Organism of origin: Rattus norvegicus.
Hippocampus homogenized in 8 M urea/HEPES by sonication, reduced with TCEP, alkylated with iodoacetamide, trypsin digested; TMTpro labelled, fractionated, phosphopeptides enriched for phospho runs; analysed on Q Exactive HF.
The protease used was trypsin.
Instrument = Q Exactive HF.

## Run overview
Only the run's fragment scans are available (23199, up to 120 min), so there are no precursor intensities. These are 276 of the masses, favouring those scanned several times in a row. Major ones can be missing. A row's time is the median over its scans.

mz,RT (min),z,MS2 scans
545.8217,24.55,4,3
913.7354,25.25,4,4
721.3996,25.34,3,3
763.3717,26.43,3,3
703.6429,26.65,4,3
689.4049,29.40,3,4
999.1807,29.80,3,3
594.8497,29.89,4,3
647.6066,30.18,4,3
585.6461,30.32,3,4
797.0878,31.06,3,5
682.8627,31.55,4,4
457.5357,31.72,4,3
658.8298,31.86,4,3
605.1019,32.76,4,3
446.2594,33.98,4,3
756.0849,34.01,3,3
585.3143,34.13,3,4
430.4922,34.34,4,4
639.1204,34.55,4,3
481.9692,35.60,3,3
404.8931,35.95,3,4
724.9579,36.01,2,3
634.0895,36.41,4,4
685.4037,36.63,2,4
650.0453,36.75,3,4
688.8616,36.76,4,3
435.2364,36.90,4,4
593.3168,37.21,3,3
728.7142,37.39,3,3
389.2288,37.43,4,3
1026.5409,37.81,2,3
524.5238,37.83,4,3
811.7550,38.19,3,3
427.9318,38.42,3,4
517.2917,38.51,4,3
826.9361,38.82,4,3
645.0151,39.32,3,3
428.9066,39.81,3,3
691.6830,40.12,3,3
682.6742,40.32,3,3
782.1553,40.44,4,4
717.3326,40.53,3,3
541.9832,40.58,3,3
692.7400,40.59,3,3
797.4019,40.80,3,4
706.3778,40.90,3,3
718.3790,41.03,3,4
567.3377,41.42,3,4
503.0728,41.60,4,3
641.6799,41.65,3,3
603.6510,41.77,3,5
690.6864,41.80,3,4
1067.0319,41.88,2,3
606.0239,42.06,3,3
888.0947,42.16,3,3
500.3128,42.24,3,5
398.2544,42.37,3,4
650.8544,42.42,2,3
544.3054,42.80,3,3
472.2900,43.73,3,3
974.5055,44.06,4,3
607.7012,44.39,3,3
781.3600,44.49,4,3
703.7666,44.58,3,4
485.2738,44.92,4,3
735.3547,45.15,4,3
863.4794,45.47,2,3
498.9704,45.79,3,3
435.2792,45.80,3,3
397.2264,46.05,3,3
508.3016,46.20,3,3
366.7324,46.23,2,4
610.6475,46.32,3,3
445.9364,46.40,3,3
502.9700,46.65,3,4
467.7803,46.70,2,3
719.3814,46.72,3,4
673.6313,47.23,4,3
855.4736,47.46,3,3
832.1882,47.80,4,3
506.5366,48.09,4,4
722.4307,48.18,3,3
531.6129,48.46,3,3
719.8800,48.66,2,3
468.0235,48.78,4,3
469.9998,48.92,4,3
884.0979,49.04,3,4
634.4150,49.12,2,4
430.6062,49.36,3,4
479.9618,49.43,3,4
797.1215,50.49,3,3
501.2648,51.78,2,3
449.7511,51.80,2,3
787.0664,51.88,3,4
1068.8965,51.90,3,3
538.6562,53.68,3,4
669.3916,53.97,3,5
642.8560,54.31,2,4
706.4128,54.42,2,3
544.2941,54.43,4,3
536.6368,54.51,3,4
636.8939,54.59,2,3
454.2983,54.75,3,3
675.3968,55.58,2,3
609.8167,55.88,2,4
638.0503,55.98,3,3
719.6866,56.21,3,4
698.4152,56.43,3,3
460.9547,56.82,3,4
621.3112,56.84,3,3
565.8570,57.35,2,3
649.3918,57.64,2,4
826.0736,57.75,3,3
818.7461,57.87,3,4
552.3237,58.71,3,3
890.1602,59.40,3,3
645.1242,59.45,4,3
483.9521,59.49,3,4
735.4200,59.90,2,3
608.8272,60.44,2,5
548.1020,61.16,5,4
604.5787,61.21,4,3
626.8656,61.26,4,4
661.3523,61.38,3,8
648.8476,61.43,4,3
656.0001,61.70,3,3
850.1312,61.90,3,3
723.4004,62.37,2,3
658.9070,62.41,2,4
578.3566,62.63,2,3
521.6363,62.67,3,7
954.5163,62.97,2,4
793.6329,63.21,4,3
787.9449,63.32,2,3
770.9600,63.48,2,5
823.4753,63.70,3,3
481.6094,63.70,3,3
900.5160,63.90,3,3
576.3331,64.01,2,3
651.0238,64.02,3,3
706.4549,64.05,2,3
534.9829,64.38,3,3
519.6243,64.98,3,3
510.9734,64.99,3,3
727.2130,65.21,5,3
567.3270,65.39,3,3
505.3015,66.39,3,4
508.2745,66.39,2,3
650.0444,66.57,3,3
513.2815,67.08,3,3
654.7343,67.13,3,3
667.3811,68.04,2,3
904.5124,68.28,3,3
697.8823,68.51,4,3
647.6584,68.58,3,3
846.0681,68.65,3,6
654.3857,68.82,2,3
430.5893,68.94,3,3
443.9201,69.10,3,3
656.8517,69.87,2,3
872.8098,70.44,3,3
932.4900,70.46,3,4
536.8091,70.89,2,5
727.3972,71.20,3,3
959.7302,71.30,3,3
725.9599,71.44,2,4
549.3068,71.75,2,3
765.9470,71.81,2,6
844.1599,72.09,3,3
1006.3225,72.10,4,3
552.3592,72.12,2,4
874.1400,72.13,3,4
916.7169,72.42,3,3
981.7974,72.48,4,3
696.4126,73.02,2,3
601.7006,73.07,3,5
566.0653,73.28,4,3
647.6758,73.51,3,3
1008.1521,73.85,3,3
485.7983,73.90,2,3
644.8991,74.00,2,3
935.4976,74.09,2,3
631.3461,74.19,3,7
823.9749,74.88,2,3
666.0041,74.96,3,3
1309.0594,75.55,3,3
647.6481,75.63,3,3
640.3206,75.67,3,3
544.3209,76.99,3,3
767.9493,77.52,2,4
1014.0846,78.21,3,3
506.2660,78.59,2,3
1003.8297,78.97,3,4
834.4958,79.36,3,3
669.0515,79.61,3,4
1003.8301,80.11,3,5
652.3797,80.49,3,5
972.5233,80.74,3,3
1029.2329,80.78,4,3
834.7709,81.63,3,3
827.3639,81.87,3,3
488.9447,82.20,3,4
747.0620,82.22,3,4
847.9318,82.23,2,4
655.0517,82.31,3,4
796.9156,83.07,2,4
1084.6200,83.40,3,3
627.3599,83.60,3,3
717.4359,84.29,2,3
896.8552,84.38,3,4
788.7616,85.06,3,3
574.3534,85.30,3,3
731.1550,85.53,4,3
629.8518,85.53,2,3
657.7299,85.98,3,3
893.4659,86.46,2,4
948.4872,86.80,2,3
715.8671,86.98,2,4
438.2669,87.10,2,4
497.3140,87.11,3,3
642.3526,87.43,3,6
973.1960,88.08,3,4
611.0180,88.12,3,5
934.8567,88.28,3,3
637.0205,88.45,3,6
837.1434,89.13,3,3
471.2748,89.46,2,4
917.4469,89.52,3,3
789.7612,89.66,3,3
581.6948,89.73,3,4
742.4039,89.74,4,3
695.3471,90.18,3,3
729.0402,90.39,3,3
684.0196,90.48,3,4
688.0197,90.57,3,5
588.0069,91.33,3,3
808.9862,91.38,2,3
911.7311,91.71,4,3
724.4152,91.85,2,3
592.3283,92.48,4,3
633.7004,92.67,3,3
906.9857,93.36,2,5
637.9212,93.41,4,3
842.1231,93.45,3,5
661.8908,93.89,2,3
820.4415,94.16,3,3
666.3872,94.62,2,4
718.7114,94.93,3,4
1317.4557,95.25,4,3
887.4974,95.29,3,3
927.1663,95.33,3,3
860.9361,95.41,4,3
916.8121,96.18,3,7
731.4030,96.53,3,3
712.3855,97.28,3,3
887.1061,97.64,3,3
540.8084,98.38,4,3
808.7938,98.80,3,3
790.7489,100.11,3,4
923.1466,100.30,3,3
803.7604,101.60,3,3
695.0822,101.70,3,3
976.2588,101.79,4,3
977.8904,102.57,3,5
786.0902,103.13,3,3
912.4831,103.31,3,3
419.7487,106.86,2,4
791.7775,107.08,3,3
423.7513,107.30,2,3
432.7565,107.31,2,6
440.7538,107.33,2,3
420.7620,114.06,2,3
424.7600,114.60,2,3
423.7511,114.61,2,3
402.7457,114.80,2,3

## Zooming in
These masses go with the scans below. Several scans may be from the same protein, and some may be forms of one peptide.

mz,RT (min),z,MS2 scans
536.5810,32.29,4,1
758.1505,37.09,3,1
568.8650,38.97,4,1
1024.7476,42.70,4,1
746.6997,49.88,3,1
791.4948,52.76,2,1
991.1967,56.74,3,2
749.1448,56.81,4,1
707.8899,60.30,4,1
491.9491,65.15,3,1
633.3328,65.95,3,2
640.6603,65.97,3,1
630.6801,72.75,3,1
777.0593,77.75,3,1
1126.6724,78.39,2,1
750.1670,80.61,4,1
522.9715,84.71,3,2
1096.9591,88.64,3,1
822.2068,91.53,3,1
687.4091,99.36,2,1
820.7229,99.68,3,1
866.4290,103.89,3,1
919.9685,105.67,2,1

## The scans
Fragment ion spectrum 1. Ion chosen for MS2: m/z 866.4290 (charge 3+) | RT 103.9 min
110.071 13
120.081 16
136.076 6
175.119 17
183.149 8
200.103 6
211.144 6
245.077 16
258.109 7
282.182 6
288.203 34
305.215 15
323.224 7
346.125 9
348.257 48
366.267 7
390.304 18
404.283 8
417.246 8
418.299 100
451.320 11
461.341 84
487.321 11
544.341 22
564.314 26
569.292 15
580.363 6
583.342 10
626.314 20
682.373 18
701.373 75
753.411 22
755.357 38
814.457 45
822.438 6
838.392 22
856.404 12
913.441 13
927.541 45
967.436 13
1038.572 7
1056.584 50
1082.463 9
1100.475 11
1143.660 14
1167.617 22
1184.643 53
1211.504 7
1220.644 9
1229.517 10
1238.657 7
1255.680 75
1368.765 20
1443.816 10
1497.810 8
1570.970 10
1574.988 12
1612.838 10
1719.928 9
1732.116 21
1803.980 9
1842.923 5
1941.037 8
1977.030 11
Match: [TMTpro]-LC[Trioxidation]GETEDELAQELIHFELR
Probability correct: 0.90
Close rivals: none found
Fragment annotation: {"Imm-H": 110.071, "Imm-F": 120.081, "y1": 175.119, "internal-AQ": 200.103, "internal-ED": 245.077, "internal-QE": 258.109, "y2": 288.203, "whole tag": 305.215, "internal-TED": 346.125, "a1": 390.304, "y3": 417.246, "b1": 418.299, "y4": 564.314, "b2": 569.292, "b3": 626.314, "y5": 701.373, "b4": 755.357, "y6": 814.457, "b5-H2O": 838.392, "b5": 856.404, "y7": 927.541, "b6-H2O": 967.436, "y8-H2O": 1038.572, "y8": 1056.584, "b7-H2O": 1082.463, "b7": 1100.475, "y9-NH3": 1167.617, "y9": 1184.643, "b8-H2O": 1211.504, "b8": 1229.517, "y10-NH3": 1238.657, "y10": 1255.680, "y11": 1368.765, "y12": 1497.810, "y13": 1612.838, "y15": 1842.923}

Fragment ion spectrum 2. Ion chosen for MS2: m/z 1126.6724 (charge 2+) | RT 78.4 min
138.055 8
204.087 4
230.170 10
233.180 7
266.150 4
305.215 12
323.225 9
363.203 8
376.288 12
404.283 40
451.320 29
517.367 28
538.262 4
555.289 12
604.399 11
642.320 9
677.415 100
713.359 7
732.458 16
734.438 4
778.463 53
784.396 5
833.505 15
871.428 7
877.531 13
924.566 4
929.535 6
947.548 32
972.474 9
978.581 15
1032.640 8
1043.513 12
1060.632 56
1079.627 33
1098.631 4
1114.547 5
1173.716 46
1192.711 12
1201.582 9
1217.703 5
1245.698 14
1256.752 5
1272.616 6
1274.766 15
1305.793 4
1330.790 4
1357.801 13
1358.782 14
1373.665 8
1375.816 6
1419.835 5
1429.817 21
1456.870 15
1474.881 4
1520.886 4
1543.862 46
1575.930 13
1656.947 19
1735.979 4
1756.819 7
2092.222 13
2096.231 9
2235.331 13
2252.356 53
Match: [TMTpro]-VISQTNLITTVTPEK[TMTpro]
Probability correct: 0.99
Close rivals: none found
Fragment annotation: {"whole tag": 305.215, "a1": 376.288, "b1": 404.283, "y1": 451.320, "b2": 517.367, "b3": 604.399, "y3": 677.415, "b4": 732.458, "y4": 778.463, "b5": 833.505, "y5": 877.531, "b6-H2O": 929.535, "b6": 947.548, "y6": 978.581, "a7": 1032.640, "b7": 1060.632, "y7": 1079.627, "b8": 1173.716, "y8": 1192.711, "b9-H2O": 1256.752, "b9": 1274.766, "y9": 1305.793, "b10-H2O": 1357.801, "b10-NH3": 1358.782, "b10": 1375.816, "y10": 1419.835, "b11-H2O": 1456.870, "b11": 1474.881, "y11": 1520.886, "b12": 1575.930, "y13": 1735.979}

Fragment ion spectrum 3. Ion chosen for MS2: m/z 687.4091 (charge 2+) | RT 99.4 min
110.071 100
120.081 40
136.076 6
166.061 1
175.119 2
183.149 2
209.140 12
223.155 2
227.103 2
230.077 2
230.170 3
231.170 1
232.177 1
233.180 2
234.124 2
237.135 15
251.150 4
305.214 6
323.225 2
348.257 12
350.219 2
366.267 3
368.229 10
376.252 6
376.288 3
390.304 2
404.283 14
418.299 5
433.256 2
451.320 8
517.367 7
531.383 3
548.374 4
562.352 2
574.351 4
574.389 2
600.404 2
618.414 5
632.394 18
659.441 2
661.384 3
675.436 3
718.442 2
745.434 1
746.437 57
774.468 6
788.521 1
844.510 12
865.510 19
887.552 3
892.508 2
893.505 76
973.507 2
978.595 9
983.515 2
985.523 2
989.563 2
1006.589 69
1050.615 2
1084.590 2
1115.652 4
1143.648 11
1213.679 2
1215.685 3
Match: [TMTpro]-VLDNFLHVL
Probability correct: 0.99
Close rivals: none found
Fragment annotation: {"Imm-H": 110.071, "Imm-F": 120.081, "internal-HV-CO": 209.140, "internal-LH-CO": 223.155, "internal-DN": 230.077, "y2": 231.170, "internal-HV": 237.135, "internal-LH": 251.150, "whole tag": 305.214, "y3-H2O": 350.219, "y3": 368.229, "a1": 376.288, "b1": 404.283, "b2": 517.367, "b3": 632.394, "a4": 718.442, "b4": 746.437, "a5": 865.510, "b5": 893.505, "a6": 978.595, "b6-NH3": 989.563, "b6": 1006.589, "a7": 1115.652, "b7": 1143.648}

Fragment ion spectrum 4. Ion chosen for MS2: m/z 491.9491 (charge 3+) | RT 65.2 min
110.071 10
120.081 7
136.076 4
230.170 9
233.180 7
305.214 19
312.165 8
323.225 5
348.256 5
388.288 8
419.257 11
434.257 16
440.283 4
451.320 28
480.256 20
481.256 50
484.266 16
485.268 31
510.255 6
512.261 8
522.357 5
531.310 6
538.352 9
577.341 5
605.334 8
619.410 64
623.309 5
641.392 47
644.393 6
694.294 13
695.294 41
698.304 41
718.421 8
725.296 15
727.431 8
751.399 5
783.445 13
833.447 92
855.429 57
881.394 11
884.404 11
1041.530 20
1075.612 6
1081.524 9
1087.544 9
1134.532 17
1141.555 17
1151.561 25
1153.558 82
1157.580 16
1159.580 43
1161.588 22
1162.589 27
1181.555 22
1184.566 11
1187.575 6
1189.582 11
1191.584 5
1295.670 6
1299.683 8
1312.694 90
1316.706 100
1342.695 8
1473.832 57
Match: [TMTpro]-NWLDPAK[TMTpro] with a sodium ion in place of a proton (+21.982 Da) (unlocalised)
Probability correct: 0.40
Close rivals: none found
Fragment annotation: {"whole tag": 305.214, "b1": 419.257, "y1": 451.320, "y2": 522.357, "a2": 577.341, "b2": 605.334, "y3": 619.410, "b3": 718.421, "b4": 855.429, "precursor": 1473.832}

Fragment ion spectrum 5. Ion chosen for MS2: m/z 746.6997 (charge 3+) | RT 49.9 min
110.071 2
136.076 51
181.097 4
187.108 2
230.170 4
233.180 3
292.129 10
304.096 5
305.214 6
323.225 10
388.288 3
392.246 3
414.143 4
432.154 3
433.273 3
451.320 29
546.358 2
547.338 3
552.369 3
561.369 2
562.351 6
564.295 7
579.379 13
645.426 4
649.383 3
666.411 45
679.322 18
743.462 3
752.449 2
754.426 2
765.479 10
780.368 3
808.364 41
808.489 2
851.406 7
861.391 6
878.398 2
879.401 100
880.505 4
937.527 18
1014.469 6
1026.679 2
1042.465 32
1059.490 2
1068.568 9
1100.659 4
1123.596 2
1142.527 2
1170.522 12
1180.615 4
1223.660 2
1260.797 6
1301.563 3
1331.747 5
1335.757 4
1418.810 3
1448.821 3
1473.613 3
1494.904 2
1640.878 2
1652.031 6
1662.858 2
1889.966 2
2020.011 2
Match: [TMTpro]-SGDN[Deamidated]EAYQMGDVSQK[TMTpro]
Probability correct: 0.99
Close rivals: none found
Fragment annotation: {"Imm-Y": 136.076, "internal-VS": 187.108, "internal-YQ": 292.129, "internal-MGD": 304.096, "whole tag": 305.214, "b1": 392.246, "internal-QMGD": 432.154, "y1": 451.320, "y2-H2O": 561.369, "y2-NH3": 562.351, "b3": 564.295, "y2": 579.379, "y3-NH3": 649.383, "y3": 666.411, "b4": 679.322, "y4": 765.479, "a5": 780.368, "b5": 808.364, "a6": 851.406, "b6-H2O": 861.391, "b6": 879.401, "y5": 880.505, "y6": 937.527, "a7": 1014.469, "b7": 1042.465, "y7": 1068.568, "a8": 1142.527, "b8": 1170.522, "b9": 1301.563, "b11": 1473.613}

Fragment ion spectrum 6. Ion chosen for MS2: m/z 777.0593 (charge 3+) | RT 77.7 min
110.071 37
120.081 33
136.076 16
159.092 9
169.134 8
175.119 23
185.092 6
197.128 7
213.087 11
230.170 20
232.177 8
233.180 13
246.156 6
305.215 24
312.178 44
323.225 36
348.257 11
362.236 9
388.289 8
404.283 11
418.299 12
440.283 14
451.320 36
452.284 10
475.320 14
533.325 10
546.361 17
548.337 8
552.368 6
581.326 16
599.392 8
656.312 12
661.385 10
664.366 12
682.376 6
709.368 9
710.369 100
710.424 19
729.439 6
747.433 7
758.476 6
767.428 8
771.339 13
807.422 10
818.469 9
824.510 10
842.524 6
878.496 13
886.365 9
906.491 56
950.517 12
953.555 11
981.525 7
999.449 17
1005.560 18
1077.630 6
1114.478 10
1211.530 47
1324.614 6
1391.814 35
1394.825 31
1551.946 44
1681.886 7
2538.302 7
Match: [TMTpro]-FEEPVVLPDLDDQTDHR
Probability correct: 0.99
Close rivals: none found
Fragment annotation: {"Imm-H": 110.071, "Imm-F": 120.081, "internal-PV-CO": 169.134, "y1": 175.119, "internal-PD-CO": 185.092, "internal-PV": 197.128, "internal-PD": 213.087, "whole tag": 305.215, "y2": 312.178, "b1": 452.284, "b2": 581.326, "y5": 656.312, "a3": 682.376, "b3": 710.369, "y6": 771.339, "b4": 807.422, "a5": 878.496, "y7": 886.365, "b5": 906.491, "y8": 999.449, "b6": 1005.560, "y9": 1114.478, "y10": 1211.530, "y11": 1324.614}

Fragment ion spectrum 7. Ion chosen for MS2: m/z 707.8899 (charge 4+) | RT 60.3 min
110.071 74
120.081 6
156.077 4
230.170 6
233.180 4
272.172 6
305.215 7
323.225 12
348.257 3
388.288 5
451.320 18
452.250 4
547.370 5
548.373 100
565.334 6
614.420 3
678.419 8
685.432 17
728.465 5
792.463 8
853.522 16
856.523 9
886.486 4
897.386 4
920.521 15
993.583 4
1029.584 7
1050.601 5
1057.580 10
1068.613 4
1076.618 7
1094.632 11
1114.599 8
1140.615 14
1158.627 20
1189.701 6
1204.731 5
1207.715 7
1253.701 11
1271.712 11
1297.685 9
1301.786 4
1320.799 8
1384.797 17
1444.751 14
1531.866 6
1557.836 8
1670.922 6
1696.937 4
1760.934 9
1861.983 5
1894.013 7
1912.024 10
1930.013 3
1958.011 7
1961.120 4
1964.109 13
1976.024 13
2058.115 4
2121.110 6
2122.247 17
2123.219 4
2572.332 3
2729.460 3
Match: [TMTpro]-M[Oxidation]LINQHTLLFGGDTNPAHPK[TMTpro]
Probability correct: 0.99
Close rivals: none found
Fragment annotation: {"Imm-H": 110.071, "Imm-F": 120.081, "whole tag": 305.215, "y1": 451.320, "b1": 452.250, "y2": 548.373, "b2": 565.334, "b3-CH4SO": 614.420, "b3": 678.419, "y3": 685.432, "b4-CH4SO": 728.465, "b4": 792.463, "y5": 853.522, "b5-CH4SO": 856.523, "y14^2": 886.486, "b5": 920.521, "b6-CH4SO": 993.583, "a6": 1029.584, "y7-H2O": 1050.601, "b6": 1057.580, "y7": 1068.613, "b7-CH4SO": 1094.632, "b7-H2O": 1140.615, "b7": 1158.627, "b8-CH4SO": 1207.715, "b8-H2O": 1253.701, "b8": 1271.712, "y10": 1297.685, "b9-CH4SO": 1320.799, "b9": 1384.797, "y11": 1444.751, "b10": 1531.866, "y12": 1557.836, "y13": 1670.922, "b13-CH4SO": 1696.937, "b13": 1760.934, "b14": 1861.983, "b15-CH4SO": 1912.024, "b15-H2O": 1958.011, "b15": 1976.024}

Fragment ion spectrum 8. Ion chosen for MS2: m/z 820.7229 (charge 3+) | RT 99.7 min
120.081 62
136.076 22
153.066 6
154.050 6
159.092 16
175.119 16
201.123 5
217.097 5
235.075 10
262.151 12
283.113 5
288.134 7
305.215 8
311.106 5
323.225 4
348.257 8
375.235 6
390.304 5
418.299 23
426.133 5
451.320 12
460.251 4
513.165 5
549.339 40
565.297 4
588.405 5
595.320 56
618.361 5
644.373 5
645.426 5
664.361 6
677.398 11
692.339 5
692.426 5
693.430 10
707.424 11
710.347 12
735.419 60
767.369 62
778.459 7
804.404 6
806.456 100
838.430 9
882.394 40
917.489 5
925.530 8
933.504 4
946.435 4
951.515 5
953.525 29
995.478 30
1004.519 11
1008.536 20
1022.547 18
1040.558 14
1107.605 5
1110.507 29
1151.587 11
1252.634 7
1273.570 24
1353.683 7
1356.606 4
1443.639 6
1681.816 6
Match: [TMTpro]-LMWAFSM[Oxidation]YDLDGN[Deamidated]GYISR
Probability correct: 0.99
Close rivals: none found
Fragment annotation: {"Imm-F": 120.081, "Imm-Y": 136.076, "Imm-W": 159.092, "y1": 175.119, "internal-IS": 201.123, "internal-SM[Oxidation]": 235.075, "y2": 262.151, "internal-M[Oxidation]Y-CO": 283.113, "whole tag": 305.215, "internal-M[Oxidation]Y": 311.106, "y3": 375.235, "a1": 390.304, "b1": 418.299, "internal-M[Oxidation]YD": 426.133, "internal-SM[Oxidation]YD": 513.165, "b2": 549.339, "y5": 595.320, "y6-H2O": 692.339, "a3": 707.424, "y6": 710.347, "b3": 735.419, "y7": 767.369, "a4": 778.459, "b4": 806.456, "y8": 882.394, "a5": 925.530, "b5": 953.525, "y9": 995.478, "b6-H2O": 1022.547, "b6": 1040.558, "y10": 1110.507, "y11": 1273.570, "y12-CH4SO": 1356.606, "y13-CH4SO": 1443.639}

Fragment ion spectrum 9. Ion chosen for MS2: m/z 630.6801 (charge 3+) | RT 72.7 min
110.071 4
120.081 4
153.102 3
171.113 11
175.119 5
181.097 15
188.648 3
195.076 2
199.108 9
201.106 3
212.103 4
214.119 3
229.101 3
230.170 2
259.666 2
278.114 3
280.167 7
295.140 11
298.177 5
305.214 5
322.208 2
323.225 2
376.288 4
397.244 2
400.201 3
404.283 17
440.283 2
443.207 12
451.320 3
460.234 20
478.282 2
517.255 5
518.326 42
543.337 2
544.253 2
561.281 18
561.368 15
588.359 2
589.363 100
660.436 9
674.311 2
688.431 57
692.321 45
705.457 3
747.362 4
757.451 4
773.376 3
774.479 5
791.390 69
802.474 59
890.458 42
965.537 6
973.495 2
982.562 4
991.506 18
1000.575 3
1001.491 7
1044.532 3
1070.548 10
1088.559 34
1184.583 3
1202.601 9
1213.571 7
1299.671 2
Match: [TMTpro]-VNAVNPTVVMTPMGR
Probability correct: 0.99
Close rivals: none found
Fragment annotation: {"internal-AV": 171.113, "y1": 175.119, "internal-PT-H2O": 181.097, "internal-PT": 199.108, "internal-PM-CO": 201.106, "internal-NP": 212.103, "internal-VN": 214.119, "internal-PM": 229.101, "internal-PTV-H2O": 280.167, "internal-PTV": 298.177, "whole tag": 305.214, "a1": 376.288, "internal-PTVV": 397.244, "b1": 404.283, "y4-NH3": 443.207, "y4": 460.234, "b2": 518.326, "y5-NH3": 544.253, "y5": 561.281, "a3": 561.368, "b3": 589.363, "a4": 660.436, "y6-H2O": 674.311, "b4": 688.431, "y6": 692.321, "y7-H2O": 773.376, "a5": 774.479, "y7": 791.390, "b5": 802.474, "y8": 890.458, "y9-H2O": 973.495, "b7-H2O": 982.562, "y9": 991.506, "b7": 1000.575, "y10-H2O": 1070.548, "y10": 1088.559, "y11-H2O": 1184.583, "y11": 1202.601}

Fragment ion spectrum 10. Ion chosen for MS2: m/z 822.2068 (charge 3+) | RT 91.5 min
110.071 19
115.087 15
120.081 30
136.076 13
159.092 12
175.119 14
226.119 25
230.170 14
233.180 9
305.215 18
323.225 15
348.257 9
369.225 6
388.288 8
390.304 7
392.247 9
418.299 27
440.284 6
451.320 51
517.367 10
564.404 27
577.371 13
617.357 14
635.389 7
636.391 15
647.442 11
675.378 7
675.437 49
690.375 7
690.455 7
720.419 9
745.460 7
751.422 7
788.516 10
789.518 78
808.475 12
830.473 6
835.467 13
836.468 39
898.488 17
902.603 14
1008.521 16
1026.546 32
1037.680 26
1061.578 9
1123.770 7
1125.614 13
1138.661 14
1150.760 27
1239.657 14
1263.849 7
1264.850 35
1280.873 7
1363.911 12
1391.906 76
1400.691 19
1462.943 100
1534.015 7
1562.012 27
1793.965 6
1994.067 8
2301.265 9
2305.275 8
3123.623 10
Match: [TMTpro]-K[TMTpro]SLTLLQAVLPQIK[TMTpro]
Probability correct: 0.85
Close rivals: none found
Fragment annotation: {"whole tag": 305.215, "y1": 451.320, "y2": 564.404, "y3-NH3": 675.437, "y4": 789.518, "y5": 902.603, "b6": 1264.850}

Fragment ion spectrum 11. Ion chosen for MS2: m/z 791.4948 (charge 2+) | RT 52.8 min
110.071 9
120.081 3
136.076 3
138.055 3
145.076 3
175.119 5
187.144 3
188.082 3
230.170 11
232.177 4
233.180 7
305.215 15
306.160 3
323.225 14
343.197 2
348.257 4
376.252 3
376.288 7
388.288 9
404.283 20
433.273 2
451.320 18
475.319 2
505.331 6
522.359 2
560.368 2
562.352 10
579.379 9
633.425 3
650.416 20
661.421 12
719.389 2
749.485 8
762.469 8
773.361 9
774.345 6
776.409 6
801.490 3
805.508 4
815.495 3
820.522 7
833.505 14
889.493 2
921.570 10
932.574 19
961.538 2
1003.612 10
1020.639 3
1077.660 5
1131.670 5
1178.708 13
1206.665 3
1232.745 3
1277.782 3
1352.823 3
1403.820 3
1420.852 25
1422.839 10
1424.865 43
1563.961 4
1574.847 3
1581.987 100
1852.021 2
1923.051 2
Match: [TMTpro]-VTGVITQGAK[TMTpro]
Probability correct: 0.60
Close rivals: [TMTpro]-VTGVTIQGAK[TMTpro] (0.40)
These differ by one swap of neighbours.
Fragment annotation for the leading candidate: {"whole tag": 305.215, "internal-ITQ": 343.197, "a1": 376.288, "b1": 404.283, "y1": 451.320, "b2": 505.331, "y2": 522.359, "b3": 562.352, "y3": 579.379, "a4": 633.425, "b4": 661.421, "y6": 921.570, "b7": 1003.612, "y7": 1020.639, "y8": 1077.660, "b9": 1131.670, "y9": 1178.708, "precursor": 1581.987}

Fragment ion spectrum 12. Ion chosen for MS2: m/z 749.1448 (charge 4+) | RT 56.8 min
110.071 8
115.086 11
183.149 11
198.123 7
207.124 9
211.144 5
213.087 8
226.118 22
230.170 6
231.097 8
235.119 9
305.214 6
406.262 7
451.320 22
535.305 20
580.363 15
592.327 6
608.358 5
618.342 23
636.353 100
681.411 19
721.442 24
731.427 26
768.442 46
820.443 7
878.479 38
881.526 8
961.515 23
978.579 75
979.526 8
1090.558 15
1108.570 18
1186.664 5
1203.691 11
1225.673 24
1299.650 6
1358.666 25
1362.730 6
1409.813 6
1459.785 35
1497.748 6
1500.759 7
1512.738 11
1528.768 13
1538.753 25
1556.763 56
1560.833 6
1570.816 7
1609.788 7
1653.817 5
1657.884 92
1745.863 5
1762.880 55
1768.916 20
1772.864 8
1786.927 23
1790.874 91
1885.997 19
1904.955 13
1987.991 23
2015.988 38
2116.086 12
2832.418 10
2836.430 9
Match: [TMTpro]-TETIETEVEPTPHPQPLSTEK[TMTpro] plus a sodium ion in place of a proton (+21.982 Da), site not determined
Probability correct: 0.90
Close rivals: none found
Fragment annotation: {"Imm-H": 110.071, "internal-PL-CO": 183.149, "internal-PQ-CO": 198.123, "internal-PH-CO": 207.124, "internal-PL": 211.144, "internal-ET-H2O": 213.087, "internal-PQ": 226.118, "internal-ET": 231.097, "internal-PH": 235.119, "whole tag": 305.214, "b1": 406.262, "y1": 451.320, "b2": 535.305, "y2": 580.363, "a3": 608.358, "b3-H2O": 618.342, "b3": 636.353, "y3": 681.411, "b4-H2O": 731.427, "y4": 768.442, "b5": 878.479, "y5": 881.526, "b6-H2O": 961.515, "y6": 978.579, "b6": 979.526, "b7-H2O": 1090.558, "b7": 1108.570, "y8-NH3": 1186.664, "y8": 1203.691, "b9": 1358.666, "a11": 1528.768, "b11-H2O": 1538.753, "b11": 1556.763, "b12": 1653.817, "a13": 1762.880, "y13-H2O": 1768.916, "b13-H2O": 1772.864, "y13": 1786.927, "b13": 1790.874, "y14": 1885.997, "a15": 1987.991, "b15": 2015.988, "y16": 2116.086}

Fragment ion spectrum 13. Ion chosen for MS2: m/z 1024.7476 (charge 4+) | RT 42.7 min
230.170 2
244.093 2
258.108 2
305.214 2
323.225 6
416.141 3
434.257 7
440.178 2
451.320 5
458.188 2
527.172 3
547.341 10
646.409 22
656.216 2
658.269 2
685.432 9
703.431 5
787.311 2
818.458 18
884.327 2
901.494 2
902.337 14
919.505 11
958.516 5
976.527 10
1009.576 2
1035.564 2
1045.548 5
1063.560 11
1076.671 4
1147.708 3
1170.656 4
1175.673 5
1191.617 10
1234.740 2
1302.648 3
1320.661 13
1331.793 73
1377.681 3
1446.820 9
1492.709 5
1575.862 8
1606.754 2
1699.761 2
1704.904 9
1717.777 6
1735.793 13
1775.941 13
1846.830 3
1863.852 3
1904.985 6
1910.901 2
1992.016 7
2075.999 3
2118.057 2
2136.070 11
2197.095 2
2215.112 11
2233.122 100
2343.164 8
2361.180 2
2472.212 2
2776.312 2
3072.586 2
Match: no confident match

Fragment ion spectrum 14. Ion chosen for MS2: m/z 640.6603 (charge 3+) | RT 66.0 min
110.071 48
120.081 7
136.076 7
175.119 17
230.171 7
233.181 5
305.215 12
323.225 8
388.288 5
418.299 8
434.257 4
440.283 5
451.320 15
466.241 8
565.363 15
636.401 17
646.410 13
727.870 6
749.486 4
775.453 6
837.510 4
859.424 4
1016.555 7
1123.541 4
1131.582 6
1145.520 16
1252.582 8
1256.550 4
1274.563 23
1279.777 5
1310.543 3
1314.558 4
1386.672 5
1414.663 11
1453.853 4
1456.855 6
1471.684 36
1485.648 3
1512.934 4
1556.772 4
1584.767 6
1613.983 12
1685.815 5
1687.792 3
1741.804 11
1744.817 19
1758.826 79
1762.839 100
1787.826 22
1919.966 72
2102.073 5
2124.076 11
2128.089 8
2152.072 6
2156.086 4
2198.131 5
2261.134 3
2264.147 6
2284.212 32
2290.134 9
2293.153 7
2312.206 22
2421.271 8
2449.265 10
Match: [TMTpro]-ILDETQEAVEYQR and a sodium ion in place of a proton (+21.982 Da), position not fixed by the fragments
Probability correct: 0.40
Close rivals: none found
Fragment annotation: {"Imm-Y": 136.076, "y1": 175.119, "whole tag": 305.215, "b1": 418.299, "y3": 466.241, "b3": 646.410, "b4": 775.453, "y9": 1145.520, "y10-H2O": 1256.550, "y10": 1274.563, "y12-NH3": 1485.648, "precursor": 1919.966}

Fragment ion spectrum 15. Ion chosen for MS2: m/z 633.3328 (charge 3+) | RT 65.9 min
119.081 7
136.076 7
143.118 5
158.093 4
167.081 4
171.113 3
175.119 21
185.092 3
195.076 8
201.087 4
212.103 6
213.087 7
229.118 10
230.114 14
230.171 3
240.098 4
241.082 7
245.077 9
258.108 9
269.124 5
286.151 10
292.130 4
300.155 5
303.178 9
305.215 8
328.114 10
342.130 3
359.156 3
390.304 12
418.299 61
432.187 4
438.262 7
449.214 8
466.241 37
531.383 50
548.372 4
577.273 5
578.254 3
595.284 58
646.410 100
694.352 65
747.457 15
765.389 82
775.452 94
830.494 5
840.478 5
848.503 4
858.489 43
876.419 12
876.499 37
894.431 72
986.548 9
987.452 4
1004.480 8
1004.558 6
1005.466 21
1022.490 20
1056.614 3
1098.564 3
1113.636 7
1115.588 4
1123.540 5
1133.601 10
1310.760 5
Match: [TMTpro]-ILDETQEAVEYQR
Probability correct: 0.99
Close rivals: none found
Fragment annotation: {"Imm-Y": 136.076, "internal-AV-CO": 143.118, "y1-NH3": 158.093, "internal-AV": 171.113, "y1": 175.119, "internal-EA": 201.087, "internal-TQ-H2O": 212.103, "internal-LD": 229.118, "internal-TQ": 230.114, "internal-QE-H2O": 240.098, "internal-DE": 245.077, "internal-QE": 258.108, "y2-NH3": 286.151, "internal-YQ": 292.130, "internal-EAV": 300.155, "y2": 303.178, "whole tag": 305.215, "internal-ETQ": 359.156, "a1": 390.304, "b1": 418.299, "y3-NH3": 449.214, "y3": 466.241, "b2": 531.383, "y4-H2O": 577.273, "y4-NH3": 578.254, "y4": 595.284, "b3": 646.410, "y5": 694.352, "a4": 747.457, "y6": 765.389, "b4": 775.452, "a5": 848.503, "b5-H2O": 858.489, "y7-H2O": 876.419, "b5": 876.499, "y7": 894.431, "b6-H2O": 986.548, "y8-H2O": 1004.480, "b6": 1004.558, "y8-NH3": 1005.466, "y8": 1022.490, "b7-H2O": 1115.588, "y9": 1123.540, "b7": 1133.601}

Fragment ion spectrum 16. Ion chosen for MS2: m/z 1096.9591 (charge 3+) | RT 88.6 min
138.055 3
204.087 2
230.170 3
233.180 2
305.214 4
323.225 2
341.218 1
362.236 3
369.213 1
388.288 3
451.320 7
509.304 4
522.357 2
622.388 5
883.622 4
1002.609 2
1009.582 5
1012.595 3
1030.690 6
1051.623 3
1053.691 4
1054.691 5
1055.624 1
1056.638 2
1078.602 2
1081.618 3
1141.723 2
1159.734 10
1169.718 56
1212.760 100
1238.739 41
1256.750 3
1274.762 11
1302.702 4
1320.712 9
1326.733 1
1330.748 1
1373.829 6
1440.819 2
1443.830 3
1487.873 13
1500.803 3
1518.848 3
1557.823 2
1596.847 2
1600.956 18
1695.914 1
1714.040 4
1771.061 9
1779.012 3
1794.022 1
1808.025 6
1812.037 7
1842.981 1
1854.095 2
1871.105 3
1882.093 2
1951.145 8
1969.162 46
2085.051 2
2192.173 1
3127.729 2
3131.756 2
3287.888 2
Match: [TMTpro]-GFLK[TMTpro]DC[Trioxidation]PTGILNVDEFK[TMTpro]K[TMTpro]
Probability correct: 0.90
Close rivals: none found
Fragment annotation: {"whole tag": 305.214, "internal-ILN": 341.218, "b1": 362.236, "internal-PTGI": 369.213, "y1": 451.320, "b2": 509.304, "b3": 622.388, "y2": 883.622, "y3": 1030.690, "b4": 1054.691, "y4-H2O": 1141.723, "y4": 1159.734, "b5": 1169.718, "y5-H2O": 1256.750, "y5": 1274.762, "b6-H2O": 1302.702, "b6": 1320.712, "y6": 1373.829, "y7": 1487.873, "b8-H2O": 1500.803, "b9-H2O": 1557.823, "y8": 1600.956, "y9": 1714.040, "y10": 1771.061, "y11-H2O": 1854.095, "y12-H2O": 1951.145, "y12": 1969.162}

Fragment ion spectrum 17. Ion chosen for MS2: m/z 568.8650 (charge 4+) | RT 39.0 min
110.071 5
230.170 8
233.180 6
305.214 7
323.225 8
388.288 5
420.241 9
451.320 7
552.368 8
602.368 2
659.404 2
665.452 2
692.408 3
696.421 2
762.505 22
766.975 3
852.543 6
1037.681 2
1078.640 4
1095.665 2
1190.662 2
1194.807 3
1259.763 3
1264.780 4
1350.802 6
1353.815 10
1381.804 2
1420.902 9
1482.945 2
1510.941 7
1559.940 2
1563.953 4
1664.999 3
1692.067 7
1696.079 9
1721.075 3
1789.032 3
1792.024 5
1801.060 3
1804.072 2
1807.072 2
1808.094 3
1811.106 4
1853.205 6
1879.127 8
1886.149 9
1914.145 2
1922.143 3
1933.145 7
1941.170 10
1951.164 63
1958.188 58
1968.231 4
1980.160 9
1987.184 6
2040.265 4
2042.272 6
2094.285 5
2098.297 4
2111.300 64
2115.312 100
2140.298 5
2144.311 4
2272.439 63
Match: [TMTpro]-DK[TMTpro]PEK[TMTpro]PLTK[TMTpro]
Probability correct: 0.90
Close rivals: none found
Fragment annotation: {"whole tag": 305.214, "b1": 420.241, "y1": 451.320, "y2": 552.368, "y3": 665.452, "y4": 762.505, "b2": 852.543, "b4": 1078.640, "y5": 1194.807, "y7": 1420.902, "a5": 1482.945, "b5": 1510.941, "b7": 1721.075, "y8": 1853.205, "precursor": 2272.439}

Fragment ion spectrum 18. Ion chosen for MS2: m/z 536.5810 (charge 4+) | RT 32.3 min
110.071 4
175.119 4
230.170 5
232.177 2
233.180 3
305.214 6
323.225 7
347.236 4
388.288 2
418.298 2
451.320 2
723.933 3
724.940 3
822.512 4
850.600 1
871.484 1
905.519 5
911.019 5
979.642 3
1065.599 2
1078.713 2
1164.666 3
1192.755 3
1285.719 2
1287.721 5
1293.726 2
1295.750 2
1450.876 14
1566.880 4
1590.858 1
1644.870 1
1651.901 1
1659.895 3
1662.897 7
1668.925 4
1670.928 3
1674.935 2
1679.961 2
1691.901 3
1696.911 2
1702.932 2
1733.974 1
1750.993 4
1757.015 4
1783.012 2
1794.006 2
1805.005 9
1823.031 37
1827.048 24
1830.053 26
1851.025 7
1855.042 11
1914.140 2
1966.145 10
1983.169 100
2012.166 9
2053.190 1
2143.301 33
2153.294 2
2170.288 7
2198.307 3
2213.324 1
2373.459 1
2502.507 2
Match: [TMTpro]-IK[TMTpro]EVNETNK[TMTpro]R
Probability correct: 0.90
Close rivals: none found
Fragment annotation: {"y1": 175.119, "whole tag": 305.214, "b1": 418.298, "y4": 822.512, "b2": 850.600, "b3": 979.642, "y6": 1065.599, "b4": 1078.713, "y7": 1164.666, "b5": 1192.755, "precursor": 2143.301}

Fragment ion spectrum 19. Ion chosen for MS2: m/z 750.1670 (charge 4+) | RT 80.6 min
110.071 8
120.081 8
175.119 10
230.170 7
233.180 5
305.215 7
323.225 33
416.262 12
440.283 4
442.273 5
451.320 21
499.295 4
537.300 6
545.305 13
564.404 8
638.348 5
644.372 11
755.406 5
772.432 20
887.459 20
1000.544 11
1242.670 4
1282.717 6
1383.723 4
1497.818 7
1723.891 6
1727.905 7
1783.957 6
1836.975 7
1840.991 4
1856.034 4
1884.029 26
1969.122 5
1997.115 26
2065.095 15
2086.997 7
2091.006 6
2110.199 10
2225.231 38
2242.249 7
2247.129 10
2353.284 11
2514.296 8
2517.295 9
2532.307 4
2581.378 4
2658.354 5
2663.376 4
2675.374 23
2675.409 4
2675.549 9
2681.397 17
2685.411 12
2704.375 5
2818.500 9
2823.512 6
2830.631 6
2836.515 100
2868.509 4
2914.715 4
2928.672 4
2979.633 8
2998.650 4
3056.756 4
Match: unassigned

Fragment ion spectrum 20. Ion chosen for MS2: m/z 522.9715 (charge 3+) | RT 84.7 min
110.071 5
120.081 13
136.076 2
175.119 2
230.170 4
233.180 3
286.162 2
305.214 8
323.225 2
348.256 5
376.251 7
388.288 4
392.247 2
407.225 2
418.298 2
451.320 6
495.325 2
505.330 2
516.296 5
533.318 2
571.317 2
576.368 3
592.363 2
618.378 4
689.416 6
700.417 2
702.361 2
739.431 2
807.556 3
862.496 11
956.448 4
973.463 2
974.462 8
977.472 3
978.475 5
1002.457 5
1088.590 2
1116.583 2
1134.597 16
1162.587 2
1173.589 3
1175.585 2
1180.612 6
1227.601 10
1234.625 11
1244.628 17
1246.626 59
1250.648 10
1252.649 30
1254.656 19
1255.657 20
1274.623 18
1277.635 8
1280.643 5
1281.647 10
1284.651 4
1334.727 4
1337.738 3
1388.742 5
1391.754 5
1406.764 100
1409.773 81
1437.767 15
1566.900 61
Match: unassigned

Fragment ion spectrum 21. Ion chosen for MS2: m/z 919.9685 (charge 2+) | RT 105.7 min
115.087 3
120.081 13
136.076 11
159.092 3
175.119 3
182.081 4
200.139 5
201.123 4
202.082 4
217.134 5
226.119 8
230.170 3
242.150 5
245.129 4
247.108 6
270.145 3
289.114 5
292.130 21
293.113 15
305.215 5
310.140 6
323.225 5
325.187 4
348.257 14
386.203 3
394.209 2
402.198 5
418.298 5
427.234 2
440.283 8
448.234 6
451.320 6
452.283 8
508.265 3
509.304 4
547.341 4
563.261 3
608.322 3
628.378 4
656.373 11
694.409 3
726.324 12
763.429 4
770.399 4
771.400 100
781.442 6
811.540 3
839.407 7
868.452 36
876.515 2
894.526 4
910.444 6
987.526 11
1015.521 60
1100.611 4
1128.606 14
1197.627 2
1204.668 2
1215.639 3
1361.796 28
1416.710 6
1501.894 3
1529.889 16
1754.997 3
Match: [TMTpro]-FGFDPFISSNIQY
Probability correct: 0.99
Close rivals: none found
Fragment annotation: {"Imm-F": 120.081, "Imm-Y": 136.076, "y1": 182.081, "internal-IS": 201.123, "internal-SN": 202.082, "internal-PF-CO": 217.134, "internal-IQ": 242.150, "internal-PF": 245.129, "internal-SSN": 289.114, "y2-H2O": 292.130, "y2-NH3": 293.113, "whole tag": 305.215, "y2": 310.140, "internal-ISSN": 402.198, "b1": 452.283, "b2": 509.304, "a3": 628.378, "b3": 656.373, "b4": 771.400, "b5": 868.452, "a6": 987.526, "b6": 1015.521, "a7": 1100.611, "b7": 1128.606, "b8-H2O": 1197.627, "b8": 1215.639, "b10": 1416.710}

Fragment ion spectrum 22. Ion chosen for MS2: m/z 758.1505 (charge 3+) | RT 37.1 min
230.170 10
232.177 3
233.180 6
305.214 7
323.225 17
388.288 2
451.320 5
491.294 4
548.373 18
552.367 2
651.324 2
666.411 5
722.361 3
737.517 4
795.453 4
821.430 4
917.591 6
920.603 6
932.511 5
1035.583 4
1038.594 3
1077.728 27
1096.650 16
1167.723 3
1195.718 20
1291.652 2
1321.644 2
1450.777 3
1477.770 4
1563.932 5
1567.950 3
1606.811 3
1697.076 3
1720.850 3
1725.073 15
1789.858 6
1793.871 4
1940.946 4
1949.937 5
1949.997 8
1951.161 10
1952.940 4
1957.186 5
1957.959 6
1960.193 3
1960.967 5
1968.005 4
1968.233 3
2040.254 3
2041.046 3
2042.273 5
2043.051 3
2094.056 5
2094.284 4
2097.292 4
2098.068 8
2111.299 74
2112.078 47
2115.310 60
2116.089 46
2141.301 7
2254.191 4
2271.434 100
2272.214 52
Match: [TMTpro]-K[TMTpro]TEEVPK[TMTpro]PK[TMTpro]
Probability correct: 0.90
Close rivals: none found
Fragment annotation: {"whole tag": 305.214, "y1": 451.320, "y2": 548.373, "b1": 737.517, "y4": 1077.728, "b4": 1096.650, "a5": 1167.723, "b5": 1195.718, "a7": 1697.076, "b7": 1725.073}

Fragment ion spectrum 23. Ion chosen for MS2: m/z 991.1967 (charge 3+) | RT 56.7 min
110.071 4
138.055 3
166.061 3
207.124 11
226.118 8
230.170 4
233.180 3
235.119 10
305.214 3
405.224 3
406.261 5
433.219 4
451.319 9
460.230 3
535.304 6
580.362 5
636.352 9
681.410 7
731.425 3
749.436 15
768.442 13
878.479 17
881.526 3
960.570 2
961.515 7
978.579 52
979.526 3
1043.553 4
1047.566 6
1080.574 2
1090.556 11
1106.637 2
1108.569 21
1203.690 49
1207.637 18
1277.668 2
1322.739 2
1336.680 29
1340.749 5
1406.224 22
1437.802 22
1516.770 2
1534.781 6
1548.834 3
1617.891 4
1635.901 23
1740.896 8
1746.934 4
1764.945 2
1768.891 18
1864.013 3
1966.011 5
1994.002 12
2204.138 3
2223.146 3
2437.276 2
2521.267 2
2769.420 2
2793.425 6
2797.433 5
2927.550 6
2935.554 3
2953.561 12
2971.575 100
Relative to scan 12, the neutral mass is about 21.98 Da lighter. Shared peaks include scan 12's b7, y1, y2, y3, y4, y5, y6 and y8. Moved by the same mass: that scan's b9 to 1336.680, b11 to 1534.781, b13 to 1768.891, b15 to 1994.002, y13 to 1764.945.
Match: [TMTpro]-TETIETEVEPTPHPQPLSTEK[TMTpro]
Probability correct: 0.99
Close rivals: none found
Fragment annotation: {"Imm-H": 110.071, "internal-PH-CO": 207.124, "internal-PQ": 226.118, "internal-PH": 235.119, "whole tag": 305.214, "b1": 406.261, "internal-PTPH": 433.219, "y1": 451.319, "internal-PHPQ": 460.230, "b2": 535.304, "y2": 580.362, "b3": 636.352, "y3": 681.410, "b4-H2O": 731.425, "b4": 749.436, "y4": 768.442, "b5": 878.479, "y5": 881.526, "y6-H2O": 960.570, "b6-H2O": 961.515, "y6": 978.579, "b6": 979.526, "a7": 1080.574, "b7-H2O": 1090.556, "y7": 1106.637, "b7": 1108.569, "y8": 1203.690, "b8": 1207.637, "y9-H2O": 1322.739, "b9": 1336.680, "y9": 1340.749, "y10": 1437.802, "b11-H2O": 1516.770, "b11": 1534.781, "y12-H2O": 1617.891, "y12": 1635.901, "a13": 1740.896, "y13-H2O": 1746.934, "y13": 1764.945, "b13": 1768.891, "y14": 1864.013, "a15": 1966.011, "b15": 1994.002, "b17": 2204.138, "y17": 2223.146, "y19": 2437.276, "b20": 2521.267, "precursor": 2971.575}

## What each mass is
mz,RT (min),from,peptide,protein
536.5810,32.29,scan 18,[TMTpro]-IK[TMTpro]EVNETNK[TMTpro]R,Trim33
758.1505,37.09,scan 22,[TMTpro]-K[TMTpro]TEEVPK[TMTpro]PK[TMTpro],Cast
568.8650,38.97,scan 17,[TMTpro]-DK[TMTpro]PEK[TMTpro]PLTK[TMTpro],Cast
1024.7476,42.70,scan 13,unknown,-
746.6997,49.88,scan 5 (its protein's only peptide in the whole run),[TMTpro]-SGDN[Deamidated]EAYQMGDVSQK[TMTpro],Ssbp1 (rests on one peptide)
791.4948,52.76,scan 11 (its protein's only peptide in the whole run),[TMTpro]-VTGVITQGAK[TMTpro] (uncertain),"Edil3, if the peptide is right (rests on one peptide)"
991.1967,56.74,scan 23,[TMTpro]-TETIETEVEPTPHPQPLSTEK[TMTpro],Epb41l3
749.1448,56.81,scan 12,[TMTpro]-TETIETEVEPTPHPQPLSTEK[TMTpro] with a sodium ion in place of a proton (+21.982 Da) (unlocalised),Epb41l3
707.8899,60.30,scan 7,[TMTpro]-M[Oxidation]LINQHTLLFGGDTNPAHPK[TMTpro],Pdk3
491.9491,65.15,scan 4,[TMTpro]-NWLDPAK[TMTpro] + a sodium ion in place of a proton (+21.982 Da) (site open) (only a guess),"Epb41l3, if the peptide is right"
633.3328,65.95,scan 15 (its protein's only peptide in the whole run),[TMTpro]-ILDETQEAVEYQR,Chmp6 (rests on one peptide)
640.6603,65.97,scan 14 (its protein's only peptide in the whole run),"[TMTpro]-ILDETQEAVEYQR plus a sodium ion in place of a proton (+21.982 Da), site not determined (only a guess)","Chmp6, if the peptide is right (rests on one peptide)"
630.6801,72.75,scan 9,[TMTpro]-VNAVNPTVVMTPMGR,Dcxr
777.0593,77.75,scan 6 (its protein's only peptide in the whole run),[TMTpro]-FEEPVVLPDLDDQTDHR,Notch1 (rests on one peptide)
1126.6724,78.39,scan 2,[TMTpro]-VISQTNLITTVTPEK[TMTpro],Epb41l3
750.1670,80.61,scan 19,unknown,-
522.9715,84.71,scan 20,unknown,-
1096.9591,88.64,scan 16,[TMTpro]-GFLK[TMTpro]DC[Trioxidation]PTGILNVDEFK[TMTpro]K[TMTpro],Hpca
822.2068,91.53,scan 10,[TMTpro]-K[TMTpro]SLTLLQAVLPQIK[TMTpro],Arhgap44
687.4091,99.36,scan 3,[TMTpro]-VLDNFLHVL,Pdk3
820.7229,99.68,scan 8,[TMTpro]-LMWAFSM[Oxidation]YDLDGN[Deamidated]GYISR,Hpca
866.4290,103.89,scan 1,[TMTpro]-LC[Trioxidation]GETEDELAQELIHFELR,Arhgap44
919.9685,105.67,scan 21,[TMTpro]-FGFDPFISSNIQY,Pdk3

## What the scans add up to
- Scans 1 and 10: 2 peptides of Rho GTPase-activating protein 44 (Arhgap44, F1LQX4). These scans cover residues 97-115 and 228-241 of its 814 residues.
- Scans 2, 12 and 23: 2 peptides of Erythrocyte membrane protein band 4.1-like 3 (Epb41l3, A6KF70). These scans cover residues 479-493 and 846-866 of its 1105 residues. Scan 4 may belong here too.
- Scans 3, 7 and 21: 3 peptides of Protein-serine/threonine kinase (Pdk3, A6IPZ9). These scans cover residues 104-112, 137-149 and 163-182 of its 415 residues.
- Scans 8 and 16: 2 peptides of Neuron-specific calcium-binding protein hippocalcin (Hpca, P84076). These scans cover residues 33-50 and 101-118 of its 193 residues.
- Scans 17 and 22: 2 peptides of Calpastatin (Cast, P27321). These scans cover residues 633-641 and 699-707 of its 713 residues.